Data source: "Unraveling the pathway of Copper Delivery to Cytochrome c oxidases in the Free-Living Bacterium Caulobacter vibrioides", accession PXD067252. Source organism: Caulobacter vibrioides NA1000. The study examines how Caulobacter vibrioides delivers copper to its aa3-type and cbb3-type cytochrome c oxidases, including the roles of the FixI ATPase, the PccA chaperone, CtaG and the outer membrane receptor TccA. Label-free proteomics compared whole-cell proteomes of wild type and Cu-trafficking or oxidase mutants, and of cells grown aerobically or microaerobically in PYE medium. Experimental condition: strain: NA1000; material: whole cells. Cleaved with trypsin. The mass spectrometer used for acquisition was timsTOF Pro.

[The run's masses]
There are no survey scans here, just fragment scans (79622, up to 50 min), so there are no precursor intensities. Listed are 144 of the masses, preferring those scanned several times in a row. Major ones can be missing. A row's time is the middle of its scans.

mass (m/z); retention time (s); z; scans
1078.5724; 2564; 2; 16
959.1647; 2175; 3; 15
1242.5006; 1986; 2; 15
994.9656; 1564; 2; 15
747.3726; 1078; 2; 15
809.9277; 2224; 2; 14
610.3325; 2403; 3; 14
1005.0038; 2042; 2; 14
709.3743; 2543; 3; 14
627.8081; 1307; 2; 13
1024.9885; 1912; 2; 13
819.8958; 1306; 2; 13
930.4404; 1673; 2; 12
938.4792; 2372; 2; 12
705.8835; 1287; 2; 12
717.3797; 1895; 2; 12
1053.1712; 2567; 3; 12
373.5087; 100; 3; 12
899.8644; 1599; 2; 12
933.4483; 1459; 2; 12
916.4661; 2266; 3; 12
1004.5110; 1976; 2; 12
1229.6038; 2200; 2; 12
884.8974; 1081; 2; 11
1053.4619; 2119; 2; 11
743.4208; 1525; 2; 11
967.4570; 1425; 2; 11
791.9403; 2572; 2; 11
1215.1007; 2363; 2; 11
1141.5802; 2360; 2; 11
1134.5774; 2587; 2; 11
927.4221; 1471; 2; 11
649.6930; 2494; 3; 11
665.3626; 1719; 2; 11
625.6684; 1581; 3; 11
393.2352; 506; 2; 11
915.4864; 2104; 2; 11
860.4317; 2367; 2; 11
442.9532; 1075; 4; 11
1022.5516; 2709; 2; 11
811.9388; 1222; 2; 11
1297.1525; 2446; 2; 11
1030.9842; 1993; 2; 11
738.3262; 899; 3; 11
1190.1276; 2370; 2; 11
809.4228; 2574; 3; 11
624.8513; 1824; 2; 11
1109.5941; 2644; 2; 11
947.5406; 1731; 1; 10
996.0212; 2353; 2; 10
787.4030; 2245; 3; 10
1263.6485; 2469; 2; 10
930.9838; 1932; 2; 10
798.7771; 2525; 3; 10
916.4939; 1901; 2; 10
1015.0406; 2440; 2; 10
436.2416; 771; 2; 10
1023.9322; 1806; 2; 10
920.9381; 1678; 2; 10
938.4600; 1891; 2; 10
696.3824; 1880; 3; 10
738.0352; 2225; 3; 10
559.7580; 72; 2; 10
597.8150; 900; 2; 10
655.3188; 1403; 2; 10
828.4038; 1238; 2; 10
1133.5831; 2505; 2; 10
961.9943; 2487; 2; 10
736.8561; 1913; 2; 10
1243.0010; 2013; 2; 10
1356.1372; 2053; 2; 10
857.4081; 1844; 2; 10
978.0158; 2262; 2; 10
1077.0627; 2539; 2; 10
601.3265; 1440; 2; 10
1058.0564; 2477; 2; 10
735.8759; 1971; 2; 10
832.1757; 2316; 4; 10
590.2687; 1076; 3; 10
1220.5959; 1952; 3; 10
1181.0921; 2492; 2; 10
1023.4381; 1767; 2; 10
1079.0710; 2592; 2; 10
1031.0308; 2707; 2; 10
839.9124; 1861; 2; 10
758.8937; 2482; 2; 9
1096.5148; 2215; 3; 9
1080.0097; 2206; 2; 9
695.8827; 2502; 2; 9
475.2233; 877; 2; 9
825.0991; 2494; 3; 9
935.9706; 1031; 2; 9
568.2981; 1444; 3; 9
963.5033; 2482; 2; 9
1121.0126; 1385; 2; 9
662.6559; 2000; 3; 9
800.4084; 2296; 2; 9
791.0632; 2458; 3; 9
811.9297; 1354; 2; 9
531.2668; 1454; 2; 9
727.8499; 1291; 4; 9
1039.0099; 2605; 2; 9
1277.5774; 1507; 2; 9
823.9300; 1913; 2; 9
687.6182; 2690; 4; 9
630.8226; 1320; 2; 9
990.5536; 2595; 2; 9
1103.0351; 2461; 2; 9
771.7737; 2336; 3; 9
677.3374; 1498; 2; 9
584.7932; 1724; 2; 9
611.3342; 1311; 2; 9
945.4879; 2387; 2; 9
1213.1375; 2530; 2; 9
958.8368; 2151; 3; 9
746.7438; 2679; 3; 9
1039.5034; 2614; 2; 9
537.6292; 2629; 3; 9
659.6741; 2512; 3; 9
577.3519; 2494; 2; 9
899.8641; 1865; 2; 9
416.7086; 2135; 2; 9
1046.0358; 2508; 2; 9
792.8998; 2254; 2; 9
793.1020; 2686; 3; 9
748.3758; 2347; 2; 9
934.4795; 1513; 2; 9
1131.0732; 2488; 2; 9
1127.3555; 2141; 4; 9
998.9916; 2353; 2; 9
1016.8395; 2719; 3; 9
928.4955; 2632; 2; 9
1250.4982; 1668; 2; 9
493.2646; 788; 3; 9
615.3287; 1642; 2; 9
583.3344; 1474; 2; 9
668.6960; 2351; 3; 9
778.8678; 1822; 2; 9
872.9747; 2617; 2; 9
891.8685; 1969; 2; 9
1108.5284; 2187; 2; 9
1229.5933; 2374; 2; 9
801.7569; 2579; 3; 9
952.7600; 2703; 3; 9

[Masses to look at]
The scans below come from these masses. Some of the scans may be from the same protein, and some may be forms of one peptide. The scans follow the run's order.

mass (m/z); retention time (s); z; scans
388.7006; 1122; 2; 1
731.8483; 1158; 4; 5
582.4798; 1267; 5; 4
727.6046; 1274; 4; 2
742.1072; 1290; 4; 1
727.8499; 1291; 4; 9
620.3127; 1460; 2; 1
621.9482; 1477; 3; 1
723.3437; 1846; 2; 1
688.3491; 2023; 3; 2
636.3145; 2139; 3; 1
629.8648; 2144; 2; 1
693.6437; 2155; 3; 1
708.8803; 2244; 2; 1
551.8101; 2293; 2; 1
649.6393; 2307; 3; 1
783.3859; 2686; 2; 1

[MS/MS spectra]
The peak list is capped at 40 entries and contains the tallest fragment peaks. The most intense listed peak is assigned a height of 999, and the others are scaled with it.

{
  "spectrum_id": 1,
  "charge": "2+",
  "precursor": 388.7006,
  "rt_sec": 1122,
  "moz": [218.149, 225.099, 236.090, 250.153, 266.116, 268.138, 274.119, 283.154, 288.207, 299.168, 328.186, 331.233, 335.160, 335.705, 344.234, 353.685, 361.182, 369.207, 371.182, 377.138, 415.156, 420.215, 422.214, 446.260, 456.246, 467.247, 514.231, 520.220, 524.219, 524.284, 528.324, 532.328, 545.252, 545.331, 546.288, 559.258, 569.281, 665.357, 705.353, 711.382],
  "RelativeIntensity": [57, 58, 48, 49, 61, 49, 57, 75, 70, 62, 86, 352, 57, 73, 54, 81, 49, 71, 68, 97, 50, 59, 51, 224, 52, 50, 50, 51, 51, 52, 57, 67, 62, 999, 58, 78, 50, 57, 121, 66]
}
Best match: AC[+57.0215]VDLAK, probable, 85%
Source protein: ATP-dependent protease subunit HslV (hslV, Q9A239)
Ion assignments: y2 = 218.15; internal VDL = 328.19; y3 = 331.23; y4 = 446.26; y5 = 545.33; b5 = 559.26; y6 = 705.35

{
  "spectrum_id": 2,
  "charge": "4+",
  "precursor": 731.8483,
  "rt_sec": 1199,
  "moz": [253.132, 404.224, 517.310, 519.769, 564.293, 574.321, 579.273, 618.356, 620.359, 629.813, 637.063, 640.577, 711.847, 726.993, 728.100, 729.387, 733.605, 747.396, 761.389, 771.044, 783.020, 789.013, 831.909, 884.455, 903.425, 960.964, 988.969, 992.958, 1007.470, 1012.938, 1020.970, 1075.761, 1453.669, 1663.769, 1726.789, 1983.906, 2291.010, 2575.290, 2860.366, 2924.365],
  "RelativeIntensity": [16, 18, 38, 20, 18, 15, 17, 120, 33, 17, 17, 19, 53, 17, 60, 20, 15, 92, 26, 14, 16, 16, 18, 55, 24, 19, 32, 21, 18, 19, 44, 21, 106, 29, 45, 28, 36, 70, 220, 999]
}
Best match: SM[+15.9949]NNVGRPTRPEAANDAAN[+0.9840]GHETLTGAR, likely, 75%
Source protein: Probable glycine dehydrogenase (decarboxylating) subunit 2 (gcvPB, A0A0H3CCC5), if the peptide is right
Ion assignments: y4 = 404.22; y5 = 517.31; y6 = 618.36; y7-18 = 729.39; y7 = 747.40; y8 = 884.46; b20^2 = 1020.97; b16 = 1726.79; b19 = 1983.91; prec = 2924.37

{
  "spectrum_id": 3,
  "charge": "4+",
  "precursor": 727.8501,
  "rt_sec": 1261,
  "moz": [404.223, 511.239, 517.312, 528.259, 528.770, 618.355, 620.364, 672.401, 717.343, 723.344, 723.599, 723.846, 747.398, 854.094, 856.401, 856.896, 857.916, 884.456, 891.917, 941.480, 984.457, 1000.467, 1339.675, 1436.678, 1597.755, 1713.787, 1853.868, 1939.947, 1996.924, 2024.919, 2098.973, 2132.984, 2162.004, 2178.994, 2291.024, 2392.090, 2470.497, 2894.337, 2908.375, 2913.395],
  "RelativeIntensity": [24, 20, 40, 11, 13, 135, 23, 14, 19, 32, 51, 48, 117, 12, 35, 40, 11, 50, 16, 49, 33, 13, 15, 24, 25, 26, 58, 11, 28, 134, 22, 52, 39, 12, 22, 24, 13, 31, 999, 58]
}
Best match: SMN[+0.9840]NVGRPTRPEAANDAANGHETLTGAR, possible, 40%; alternatively SMNN[+0.9840]VGRPTRPEAANDAANGHETLTGAR, unlikely, 30%; alternatively SMNNVGRPTRPEAAN[+0.9840]DAANGHETLTGAR, unlikely, 10%
Localization is not certain.
Source protein: Probable glycine dehydrogenase (decarboxylating) subunit 2 (gcvPB, A0A0H3CCC5)
Ion assignments under the best match: y4 = 404.22; y5 = 517.31; y10^2 = 528.26; y6 = 618.36; prec-18^4 = 723.34; prec-17^4 = 723.60; prec-17^4 iso1 = 723.85; y7 = 747.40; b16^2 = 856.40; b16^2 iso1 = 856.90; y8 = 884.46; b17^2 = 891.92; y9 = 941.48; b19^2 = 984.46; b18 = 1853.87; a20 = 1996.92; b20 = 2024.92; b21 = 2162.00; b22 = 2291.02; b23 = 2392.09; prec = 2908.38

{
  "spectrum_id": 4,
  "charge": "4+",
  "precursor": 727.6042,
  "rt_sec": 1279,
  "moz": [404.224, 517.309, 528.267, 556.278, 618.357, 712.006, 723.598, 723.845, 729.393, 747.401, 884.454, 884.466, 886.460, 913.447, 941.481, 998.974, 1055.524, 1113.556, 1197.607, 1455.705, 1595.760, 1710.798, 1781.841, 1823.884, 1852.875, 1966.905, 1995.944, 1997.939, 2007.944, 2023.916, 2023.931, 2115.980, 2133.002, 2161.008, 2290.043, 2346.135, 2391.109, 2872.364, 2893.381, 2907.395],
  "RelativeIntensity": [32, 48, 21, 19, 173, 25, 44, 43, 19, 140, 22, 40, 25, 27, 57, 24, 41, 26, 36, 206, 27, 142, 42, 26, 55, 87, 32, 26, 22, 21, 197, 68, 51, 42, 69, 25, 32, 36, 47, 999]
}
Best match: SMNNVGRPTRPEAANDAANGHETLTGAR, probable, 90%
Source protein: Probable glycine dehydrogenase (decarboxylating) subunit 2 (gcvPB, A0A0H3CCC5)
Ion assignments: y4 = 404.22; y5 = 517.31; y10^2 = 528.27; y6 = 618.36; y7-18 = 729.39; y7 = 747.40; y8 = 884.45; y9 = 941.48; y10 = 1055.52; b10 = 1113.56; y12 = 1197.61; b15 = 1595.76; b16 = 1710.80; b17 = 1781.84; b18 = 1852.88; b19 = 1966.91; a20 = 1995.94; b20 = 2023.93; a21 = 2133.00; b21 = 2161.01; b22 = 2290.04; b23 = 2391.11; prec = 2907.40

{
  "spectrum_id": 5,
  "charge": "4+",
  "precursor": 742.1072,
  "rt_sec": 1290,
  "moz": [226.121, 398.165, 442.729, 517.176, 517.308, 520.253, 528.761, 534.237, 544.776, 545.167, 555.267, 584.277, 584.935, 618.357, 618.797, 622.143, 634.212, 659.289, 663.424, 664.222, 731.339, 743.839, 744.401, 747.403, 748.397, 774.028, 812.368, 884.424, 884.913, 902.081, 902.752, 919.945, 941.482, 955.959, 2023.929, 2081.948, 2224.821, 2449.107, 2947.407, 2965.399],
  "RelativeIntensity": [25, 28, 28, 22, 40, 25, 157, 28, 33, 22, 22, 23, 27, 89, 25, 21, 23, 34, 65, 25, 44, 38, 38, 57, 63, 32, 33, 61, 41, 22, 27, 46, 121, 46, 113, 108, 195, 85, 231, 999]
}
Relative to scan 4, the neutral mass is about 58.01 Da heavier. The peaks in common include scan 4's y5, y6, y7 and y9. Moved by the same mass: that scan's b20 to 2081.95, b23 to 2449.11.
Best match: [+42.0106]-SM[+15.9949]NNVGRPTRPEAANDAANGHETLTGAR, probable, 90%
Source protein: Probable glycine dehydrogenase (decarboxylating) subunit 2 (gcvPB, A0A0H3CCC5)
Ion assignments: y8^2 = 442.73; y5 = 517.31; y11-17^2 = 555.27; y6 = 618.36; y7 = 747.40; b16^2 = 884.91; y9 = 941.48; b18^2 = 955.96; b20 = 2081.95; b23 = 2449.11; prec = 2965.40

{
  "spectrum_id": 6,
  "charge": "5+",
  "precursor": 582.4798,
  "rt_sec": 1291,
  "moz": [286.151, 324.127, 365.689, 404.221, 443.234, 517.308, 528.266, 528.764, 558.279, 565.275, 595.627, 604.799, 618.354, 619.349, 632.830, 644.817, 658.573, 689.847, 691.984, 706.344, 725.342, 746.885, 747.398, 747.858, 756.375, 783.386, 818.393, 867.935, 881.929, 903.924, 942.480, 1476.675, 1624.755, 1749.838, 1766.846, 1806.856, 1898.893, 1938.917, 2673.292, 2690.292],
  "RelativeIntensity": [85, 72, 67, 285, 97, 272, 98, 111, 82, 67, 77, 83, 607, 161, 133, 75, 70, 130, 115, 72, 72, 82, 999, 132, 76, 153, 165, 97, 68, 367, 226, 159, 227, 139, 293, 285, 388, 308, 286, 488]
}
Best match: SMN[+0.9840]NVGRPTRPEAANDAANGHETLTGAR, possible, 40%; alternatively SMNN[+0.9840]VGRPTRPEAANDAANGHETLTGAR, unlikely, 35%
Localization is not certain.
Source protein: Probable glycine dehydrogenase (decarboxylating) subunit 2 (gcvPB, A0A0H3CCC5), if the peptide is right
Ion assignments under the best match: y3-17 = 286.15; internal GHE = 324.13; y7-17^2 = 365.69; y4 = 404.22; y5 = 517.31; y10^2 = 528.27; y10^2 iso1 = 528.76; y6 = 618.35; b13^2 = 706.34; y7 = 747.40; y26-17 = 2673.29; y26 = 2690.29

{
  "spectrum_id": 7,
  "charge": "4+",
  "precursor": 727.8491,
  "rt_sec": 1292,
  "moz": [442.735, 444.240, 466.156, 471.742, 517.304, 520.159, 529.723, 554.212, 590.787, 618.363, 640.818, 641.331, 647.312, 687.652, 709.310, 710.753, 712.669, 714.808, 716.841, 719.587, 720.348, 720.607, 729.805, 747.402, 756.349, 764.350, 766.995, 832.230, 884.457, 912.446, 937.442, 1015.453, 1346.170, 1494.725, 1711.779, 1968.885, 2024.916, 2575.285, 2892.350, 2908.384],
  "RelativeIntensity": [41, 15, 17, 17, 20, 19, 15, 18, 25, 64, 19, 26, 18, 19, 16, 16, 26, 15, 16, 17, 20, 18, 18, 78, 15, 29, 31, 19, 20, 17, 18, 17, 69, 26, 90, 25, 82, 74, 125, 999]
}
Best match: SMN[+0.9840]NVGRPTRPEAANDAANGHETLTGAR, unlikely, 25%; alternatively SMNNVGRPTRPEAAN[+0.9840]DAANGHETLTGAR, unlikely, 10%; alternatively SMNNVGRPTRPEAANDAAN[+0.9840]GHETLTGAR, unlikely, 10%; alternatively SMNN[+0.9840]VGRPTRPEAANDAANGHETLTGAR, unlikely, 10%
Localization is not certain.
Source protein: Probable glycine dehydrogenase (decarboxylating) subunit 2 (gcvPB, A0A0H3CCC5), if the peptide is right
Ion assignments under the best match: y8^2 = 442.74; y5 = 517.30; y12-17^2 = 590.79; y6 = 618.36; y7 = 747.40; b22^3 = 764.35; y8 = 884.46; b16 = 1711.78; b20 = 2024.92; y25 = 2575.29; prec = 2908.38

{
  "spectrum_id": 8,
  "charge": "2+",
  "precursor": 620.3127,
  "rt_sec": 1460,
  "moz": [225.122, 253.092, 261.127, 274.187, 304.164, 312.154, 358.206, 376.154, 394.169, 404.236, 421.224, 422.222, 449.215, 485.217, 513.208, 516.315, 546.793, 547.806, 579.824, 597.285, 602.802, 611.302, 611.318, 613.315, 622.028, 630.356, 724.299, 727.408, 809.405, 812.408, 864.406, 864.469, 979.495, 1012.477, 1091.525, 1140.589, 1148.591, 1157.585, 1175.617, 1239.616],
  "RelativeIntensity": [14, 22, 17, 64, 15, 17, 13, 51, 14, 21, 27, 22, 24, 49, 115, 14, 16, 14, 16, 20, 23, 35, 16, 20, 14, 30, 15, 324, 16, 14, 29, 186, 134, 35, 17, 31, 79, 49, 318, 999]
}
Best match: M[+15.9949]LDHPNIEVR, confident, 99%
Source protein: UDP-galactopyranose mutase (CCNA_00465, A0A0H3C4Q9)
Ion assignments: b2 = 261.13; y2 = 274.19; b3-64 = 312.15; b3 = 376.15; b4-64 = 449.22; a4 = 485.22; b4 = 513.21; y4 = 516.32; y9^2 = 546.79; prec-18^2 = 611.30; y5 = 630.36; y6 = 727.41; y7 = 864.47; y8 = 979.50; prec = 1239.62

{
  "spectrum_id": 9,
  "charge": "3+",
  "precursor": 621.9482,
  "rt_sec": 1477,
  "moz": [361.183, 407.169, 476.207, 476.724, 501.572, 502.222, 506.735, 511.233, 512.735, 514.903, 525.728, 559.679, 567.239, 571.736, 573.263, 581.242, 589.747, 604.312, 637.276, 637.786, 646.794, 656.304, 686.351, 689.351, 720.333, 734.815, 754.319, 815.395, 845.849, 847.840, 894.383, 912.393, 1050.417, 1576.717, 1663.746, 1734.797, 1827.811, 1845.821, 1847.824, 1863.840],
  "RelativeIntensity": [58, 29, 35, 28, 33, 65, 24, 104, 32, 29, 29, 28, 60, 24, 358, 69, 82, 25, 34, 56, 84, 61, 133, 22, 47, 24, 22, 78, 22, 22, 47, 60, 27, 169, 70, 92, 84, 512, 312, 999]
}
Best match: EASHQLMDHELPDADR, confident, 99%
Source protein: Cation efflux family transporter (CCNA_03756, A0A0H3CFU7)
Ion assignments: y3 = 361.18; b4-18 = 407.17; y4 = 476.21; y8^2 = 476.72; y9-17^2 = 525.73; y5 = 573.26; b10-17^2 = 581.24; b10^2 = 589.75; b11-18^2 = 637.28; b11-17^2 = 637.79; y11^2 = 656.30; y6 = 686.35; y12^2 = 720.33; y7 = 815.40; b8-18 = 894.38; b8 = 912.39; y13 = 1576.72; y14 = 1663.75; y15 = 1734.80; prec = 1863.84

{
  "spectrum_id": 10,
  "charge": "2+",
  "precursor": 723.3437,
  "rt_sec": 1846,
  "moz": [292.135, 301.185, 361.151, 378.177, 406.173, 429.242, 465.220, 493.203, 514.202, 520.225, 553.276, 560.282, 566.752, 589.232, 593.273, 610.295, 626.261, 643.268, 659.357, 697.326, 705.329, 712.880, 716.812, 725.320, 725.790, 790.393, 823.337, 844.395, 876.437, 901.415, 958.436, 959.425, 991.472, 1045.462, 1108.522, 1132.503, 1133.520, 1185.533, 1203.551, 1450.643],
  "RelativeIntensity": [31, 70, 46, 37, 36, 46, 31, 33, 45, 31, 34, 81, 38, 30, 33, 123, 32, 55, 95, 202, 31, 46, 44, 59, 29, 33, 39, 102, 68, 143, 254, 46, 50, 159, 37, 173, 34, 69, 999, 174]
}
Best match: EIPDNSMVMGAPGK, confident, 99%
Source protein: Gamma carbonic anhydrase family protein (CCNA_02726, A0A0H3CCX8)
Ion assignments: y3 = 301.19; y5 = 429.24; y6 = 560.28; y12-18^2 = 593.27; y7 = 659.36; y8 = 790.39; y10 = 991.47; y12-18 = 1185.53; y12 = 1203.55

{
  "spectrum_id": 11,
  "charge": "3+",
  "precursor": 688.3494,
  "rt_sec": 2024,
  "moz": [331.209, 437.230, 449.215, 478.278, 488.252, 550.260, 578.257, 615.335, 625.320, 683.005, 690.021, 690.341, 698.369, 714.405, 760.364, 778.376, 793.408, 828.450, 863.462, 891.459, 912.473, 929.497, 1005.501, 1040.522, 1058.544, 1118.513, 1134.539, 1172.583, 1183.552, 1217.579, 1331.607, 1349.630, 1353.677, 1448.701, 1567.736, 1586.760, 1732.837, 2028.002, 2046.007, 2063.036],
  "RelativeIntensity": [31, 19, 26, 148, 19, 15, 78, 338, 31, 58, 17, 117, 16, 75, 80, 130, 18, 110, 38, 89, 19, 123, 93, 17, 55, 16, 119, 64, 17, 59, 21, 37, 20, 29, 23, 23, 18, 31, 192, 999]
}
Best match: RYEELSLNETNVHFVGR, confident, 99%
Source protein: UDP-galactopyranose mutase (CCNA_00465, A0A0H3C4Q9)
Ion assignments: y3 = 331.21; b7-18^2 = 437.23; b3 = 449.22; y4 = 478.28; a4 = 550.26; b4 = 578.26; y5 = 615.34; y6 = 714.41; b6-18 = 760.36; b6 = 778.38; y7 = 828.45; a7 = 863.46; b7 = 891.46; y8-17 = 912.47; y8 = 929.50; b8 = 1005.50; y9-18 = 1040.52; y9 = 1058.54; b9 = 1134.54; y10 = 1172.58; b10-18 = 1217.58; b11 = 1349.63; b12 = 1448.70; b13-18 = 1567.74; b14 = 1732.84; prec = 2063.04

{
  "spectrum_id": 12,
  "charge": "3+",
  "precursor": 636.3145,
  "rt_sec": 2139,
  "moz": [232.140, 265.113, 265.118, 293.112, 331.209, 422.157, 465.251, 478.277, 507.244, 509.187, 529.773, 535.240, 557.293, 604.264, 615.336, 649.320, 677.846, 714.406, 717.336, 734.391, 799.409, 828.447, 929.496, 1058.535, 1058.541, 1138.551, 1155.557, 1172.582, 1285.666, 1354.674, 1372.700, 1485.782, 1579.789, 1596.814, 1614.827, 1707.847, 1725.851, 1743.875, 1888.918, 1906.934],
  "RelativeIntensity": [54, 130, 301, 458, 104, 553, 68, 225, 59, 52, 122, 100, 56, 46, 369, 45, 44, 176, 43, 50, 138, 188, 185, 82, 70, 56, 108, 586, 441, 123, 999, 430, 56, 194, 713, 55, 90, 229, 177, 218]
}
Compared with scan 11, the neutral mass is about 156.10 Da lighter. Recurring here: scan 11's y3, y4, y5, y6, y7, y8, y9 and y10. Moved by the same mass: scan 11's b3 to 293.11 (b2 here), b4 to 422.16 (b3 here).
Best match: YEELSLNETNVHFVGR, confident, 99%
Source protein: UDP-galactopyranose mutase (CCNA_00465, A0A0H3C4Q9)
Ion assignments: y2 = 232.14; a2 = 265.12; b2 = 293.11; y3 = 331.21; b3 = 422.16; y8^2 = 465.25; y4 = 478.28; a4 = 507.24; y9^2 = 529.77; b4 = 535.24; b5-18 = 604.26; y5 = 615.34; y12-18^2 = 677.85; y6 = 714.41; y13-18^2 = 734.39; y14-17^2 = 799.41; y7 = 828.45; y8 = 929.50; y9 = 1058.54; y10-17 = 1155.56; y10 = 1172.58; y11 = 1285.67; y12 = 1372.70; y13 = 1485.78; y14-18 = 1596.81; y14 = 1614.83; y15-18 = 1725.85; y15 = 1743.88; prec = 1906.93

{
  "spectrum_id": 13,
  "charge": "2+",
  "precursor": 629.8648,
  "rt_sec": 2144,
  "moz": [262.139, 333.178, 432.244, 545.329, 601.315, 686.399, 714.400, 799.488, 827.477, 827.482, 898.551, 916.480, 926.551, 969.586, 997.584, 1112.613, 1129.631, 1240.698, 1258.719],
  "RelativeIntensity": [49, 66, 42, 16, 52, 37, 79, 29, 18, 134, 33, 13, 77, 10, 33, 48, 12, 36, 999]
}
Best match: RLEAMLLVADK, confident, 99%
Source protein: ATP-dependent protease subunit HslV (hslV, Q9A239)
Ion assignments: y2 = 262.14; y3 = 333.18; y4 = 432.24; y5 = 545.33; b5 = 601.32; a6 = 686.40; b6 = 714.40; a7 = 799.49; b7 = 827.48; a8 = 898.55; b8 = 926.55; a9 = 969.59; b9 = 997.58; b10 = 1112.61; prec = 1258.72

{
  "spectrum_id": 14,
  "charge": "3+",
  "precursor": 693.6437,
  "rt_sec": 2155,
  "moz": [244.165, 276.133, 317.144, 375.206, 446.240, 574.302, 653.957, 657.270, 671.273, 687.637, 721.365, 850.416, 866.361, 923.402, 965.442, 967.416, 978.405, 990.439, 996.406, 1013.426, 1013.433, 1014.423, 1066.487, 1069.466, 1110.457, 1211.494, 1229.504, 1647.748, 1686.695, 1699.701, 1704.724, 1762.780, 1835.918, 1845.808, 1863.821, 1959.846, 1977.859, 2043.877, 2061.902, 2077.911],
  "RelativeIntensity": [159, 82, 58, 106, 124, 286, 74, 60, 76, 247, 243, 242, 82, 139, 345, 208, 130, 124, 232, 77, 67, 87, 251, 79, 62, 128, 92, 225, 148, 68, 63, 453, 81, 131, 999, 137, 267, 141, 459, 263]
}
Best match: TNTDDRYFTDEFQAMPK, confident, 99%
Source protein: UDP-galactopyranose mutase (CCNA_00465, A0A0H3C4Q9)
Ion assignments: y2 = 244.17; internal FQ = 276.13; b3 = 317.14; y3 = 375.21; y4 = 446.24; y5 = 574.30; b11-17^2 = 671.27; prec-18^3 = 687.64; y6 = 721.37; y7 = 850.42; b7 = 866.36; y15-18^2 = 923.40; y8 = 965.44; b8-17 = 996.41; b8 = 1013.43; y9 = 1066.49; b10-18 = 1211.49; b10 = 1229.50; y13 = 1647.75; b14-18 = 1686.70; b14 = 1704.72; y14 = 1762.78; y15-18 = 1845.81; y15 = 1863.82; y16-18 = 1959.85; y16 = 1977.86

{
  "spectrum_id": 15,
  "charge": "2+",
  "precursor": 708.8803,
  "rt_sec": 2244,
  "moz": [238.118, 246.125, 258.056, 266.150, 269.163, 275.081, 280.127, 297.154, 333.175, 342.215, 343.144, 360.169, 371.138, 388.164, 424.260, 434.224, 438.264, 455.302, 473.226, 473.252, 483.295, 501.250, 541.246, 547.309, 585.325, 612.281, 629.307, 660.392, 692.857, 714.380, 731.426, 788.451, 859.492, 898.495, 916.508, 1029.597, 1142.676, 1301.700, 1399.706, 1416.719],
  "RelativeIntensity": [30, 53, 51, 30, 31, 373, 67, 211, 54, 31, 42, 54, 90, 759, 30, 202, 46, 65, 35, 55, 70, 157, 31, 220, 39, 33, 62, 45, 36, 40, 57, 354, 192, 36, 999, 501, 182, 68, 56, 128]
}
Best match: NC[+57.0215]LIGAGALITEGK, confident, 99%
Source protein: Gamma carbonic anhydrase family protein (CCNA_02726, A0A0H3CCX8)
Ion assignments: b2-17 = 258.06; b2 = 275.08; y3 = 333.18; a3 = 360.17; b3-17 = 371.14; b3 = 388.16; y4 = 434.22; a4 = 473.25; b4 = 501.25; b5-17 = 541.25; y5 = 547.31; b6-17 = 612.28; b6 = 629.31; y6 = 660.39; y7 = 731.43; y8 = 788.45; y9 = 859.49; y10-18 = 898.50; y10 = 916.51; y11 = 1029.60; y12 = 1142.68

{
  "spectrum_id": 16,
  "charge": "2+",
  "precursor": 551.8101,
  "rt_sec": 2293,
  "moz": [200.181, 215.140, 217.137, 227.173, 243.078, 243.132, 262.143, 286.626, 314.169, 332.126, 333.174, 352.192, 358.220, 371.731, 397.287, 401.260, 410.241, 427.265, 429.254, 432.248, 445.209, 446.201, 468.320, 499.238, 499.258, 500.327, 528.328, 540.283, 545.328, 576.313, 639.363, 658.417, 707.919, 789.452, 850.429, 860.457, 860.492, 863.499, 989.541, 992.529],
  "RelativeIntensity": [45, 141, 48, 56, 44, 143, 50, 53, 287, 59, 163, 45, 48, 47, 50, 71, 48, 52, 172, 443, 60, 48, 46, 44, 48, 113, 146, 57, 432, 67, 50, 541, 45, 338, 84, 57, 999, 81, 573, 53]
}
Against scan 13, the neutral mass is about 156.11 Da lighter. The peaks in common include that scan's y2, y3, y4 and y5. Moved by the same mass: that scan's b5 to 445.21 (b4 here).
Best match: LEAMLLVADK, confident, 99%
Source protein: ATP-dependent protease subunit HslV (hslV, Q9A239)
Ion assignments: a2 = 215.14; internal LL = 227.17; b2 = 243.13; y2 = 262.14; b3 = 314.17; internal EAM = 332.13; y3 = 333.17; internal AMLL = 429.25; y4 = 432.25; b4 = 445.21; b5-18 = 540.28; y5 = 545.33; y6 = 658.42; y7 = 789.45; y8 = 860.49; y9 = 989.54

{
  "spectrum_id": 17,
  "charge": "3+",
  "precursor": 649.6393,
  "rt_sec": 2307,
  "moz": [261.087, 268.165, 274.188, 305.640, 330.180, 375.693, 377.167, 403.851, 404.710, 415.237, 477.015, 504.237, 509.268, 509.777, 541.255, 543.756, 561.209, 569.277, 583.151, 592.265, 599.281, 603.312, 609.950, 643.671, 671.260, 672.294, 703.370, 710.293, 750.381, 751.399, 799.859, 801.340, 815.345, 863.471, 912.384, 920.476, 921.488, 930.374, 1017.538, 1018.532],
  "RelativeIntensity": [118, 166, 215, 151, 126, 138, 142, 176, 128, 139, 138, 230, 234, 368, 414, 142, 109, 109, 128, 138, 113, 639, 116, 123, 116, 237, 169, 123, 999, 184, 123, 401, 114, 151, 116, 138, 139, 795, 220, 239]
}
Best match: GGHFAAMEEPGLFVDDVR, confident, 99%
Source protein: Epoxide hydrolase (CCNA_03188, A0A0H3CE67)
Ion assignments: internal PGL = 268.17; y2 = 274.19; y6^2 = 375.69; internal PGLF = 415.24; y4 = 504.24; y9^2 = 509.27; b6 = 541.26; b12^2 = 599.28; y5 = 603.31; b7 = 672.29; y6 = 750.38; b8 = 801.34; y7 = 863.47; b9-18 = 912.38; y8 = 920.48; y8 iso1 = 921.49; b9 = 930.37; y9 = 1017.54

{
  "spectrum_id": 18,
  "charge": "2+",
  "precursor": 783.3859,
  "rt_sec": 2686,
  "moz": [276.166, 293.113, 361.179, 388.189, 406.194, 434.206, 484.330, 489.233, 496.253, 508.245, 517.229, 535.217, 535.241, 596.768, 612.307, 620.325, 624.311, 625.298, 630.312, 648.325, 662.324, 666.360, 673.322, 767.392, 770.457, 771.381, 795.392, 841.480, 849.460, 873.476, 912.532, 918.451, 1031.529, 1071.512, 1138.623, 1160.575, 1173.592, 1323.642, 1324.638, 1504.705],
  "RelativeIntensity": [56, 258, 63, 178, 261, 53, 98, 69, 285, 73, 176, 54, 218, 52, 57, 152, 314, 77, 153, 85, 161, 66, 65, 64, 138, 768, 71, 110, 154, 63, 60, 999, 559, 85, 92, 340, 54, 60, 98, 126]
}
Best match: ELYELFFQGYTR, confident, 99%
Source protein: UDP-galactopyranose mutase (CCNA_00465, A0A0H3C4Q9)
Ion assignments: y2 = 276.17; internal YE = 293.11; b3-18 = 388.19; b3 = 406.19; y4 = 496.25; b4-18 = 517.23; b4 = 535.24; a5 = 620.33; y5 = 624.31; b5-18 = 630.31; b5 = 648.33; y10^2 = 662.32; y6 = 771.38; b6 = 795.39; y7 = 918.45; y8 = 1031.53; y9 = 1160.58; y10 = 1323.64

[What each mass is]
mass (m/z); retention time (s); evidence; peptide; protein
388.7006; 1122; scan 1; AC[+57.0215]VDLAK; hslV
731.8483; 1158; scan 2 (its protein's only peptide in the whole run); SM[+15.9949]NNVGRPTRPEAANDAAN[+0.9840]GHETLTGAR (uncertain); gcvPB, if the peptide is right (rests on one peptide)
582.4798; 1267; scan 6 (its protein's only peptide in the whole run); SMN[+0.9840]NVGRPTRPEAANDAANGHETLTGAR (only a guess); gcvPB, if the peptide is right (rests on one peptide)
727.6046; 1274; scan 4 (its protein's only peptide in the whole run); SMNNVGRPTRPEAANDAANGHETLTGAR; gcvPB (rests on one peptide)
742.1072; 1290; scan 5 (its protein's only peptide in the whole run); [+42.0106]-SM[+15.9949]NNVGRPTRPEAANDAANGHETLTGAR; gcvPB (rests on one peptide)
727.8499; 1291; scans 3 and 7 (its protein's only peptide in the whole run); SMN[+0.9840]NVGRPTRPEAANDAANGHETLTGAR (site uncertain); gcvPB (rests on one peptide)
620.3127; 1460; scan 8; M[+15.9949]LDHPNIEVR; UDP-galactopyranose mutase (A0A0H3C4Q9)
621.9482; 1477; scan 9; EASHQLMDHELPDADR; Cation efflux family transporter (A0A0H3CFU7)
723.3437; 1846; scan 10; EIPDNSMVMGAPGK; Gamma carbonic anhydrase family protein (A0A0H3CCX8)
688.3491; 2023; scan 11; RYEELSLNETNVHFVGR; UDP-galactopyranose mutase (A0A0H3C4Q9)
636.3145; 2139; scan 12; YEELSLNETNVHFVGR; UDP-galactopyranose mutase (A0A0H3C4Q9)
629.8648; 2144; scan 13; RLEAMLLVADK; hslV
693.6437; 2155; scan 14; TNTDDRYFTDEFQAMPK; UDP-galactopyranose mutase (A0A0H3C4Q9)
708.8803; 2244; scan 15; NC[+57.0215]LIGAGALITEGK; Gamma carbonic anhydrase family protein (A0A0H3CCX8)
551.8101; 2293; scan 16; LEAMLLVADK; hslV
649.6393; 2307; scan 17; GGHFAAMEEPGLFVDDVR; Epoxide hydrolase (A0A0H3CE67)
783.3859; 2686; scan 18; ELYELFFQGYTR; UDP-galactopyranose mutase (A0A0H3C4Q9)

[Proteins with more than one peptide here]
- Scans 1, 13 and 16: 3 peptides of ATP-dependent protease subunit HslV (hslV, Q9A239). These scans cover residues 87-93 and 103-113 of its 188 residues.
- Scans 8, 11, 12, 14 and 18: 5 peptides of UDP-galactopyranose mutase (CCNA_00465, A0A0H3C4Q9). These scans cover residues 149-160, 182-198, 208-217 and 328-344 of its 370 residues.
- Scans 10 and 15: 2 peptides of Gamma carbonic anhydrase family protein (CCNA_02726, A0A0H3CCX8). These scans cover residues 114-141 of its 176 residues.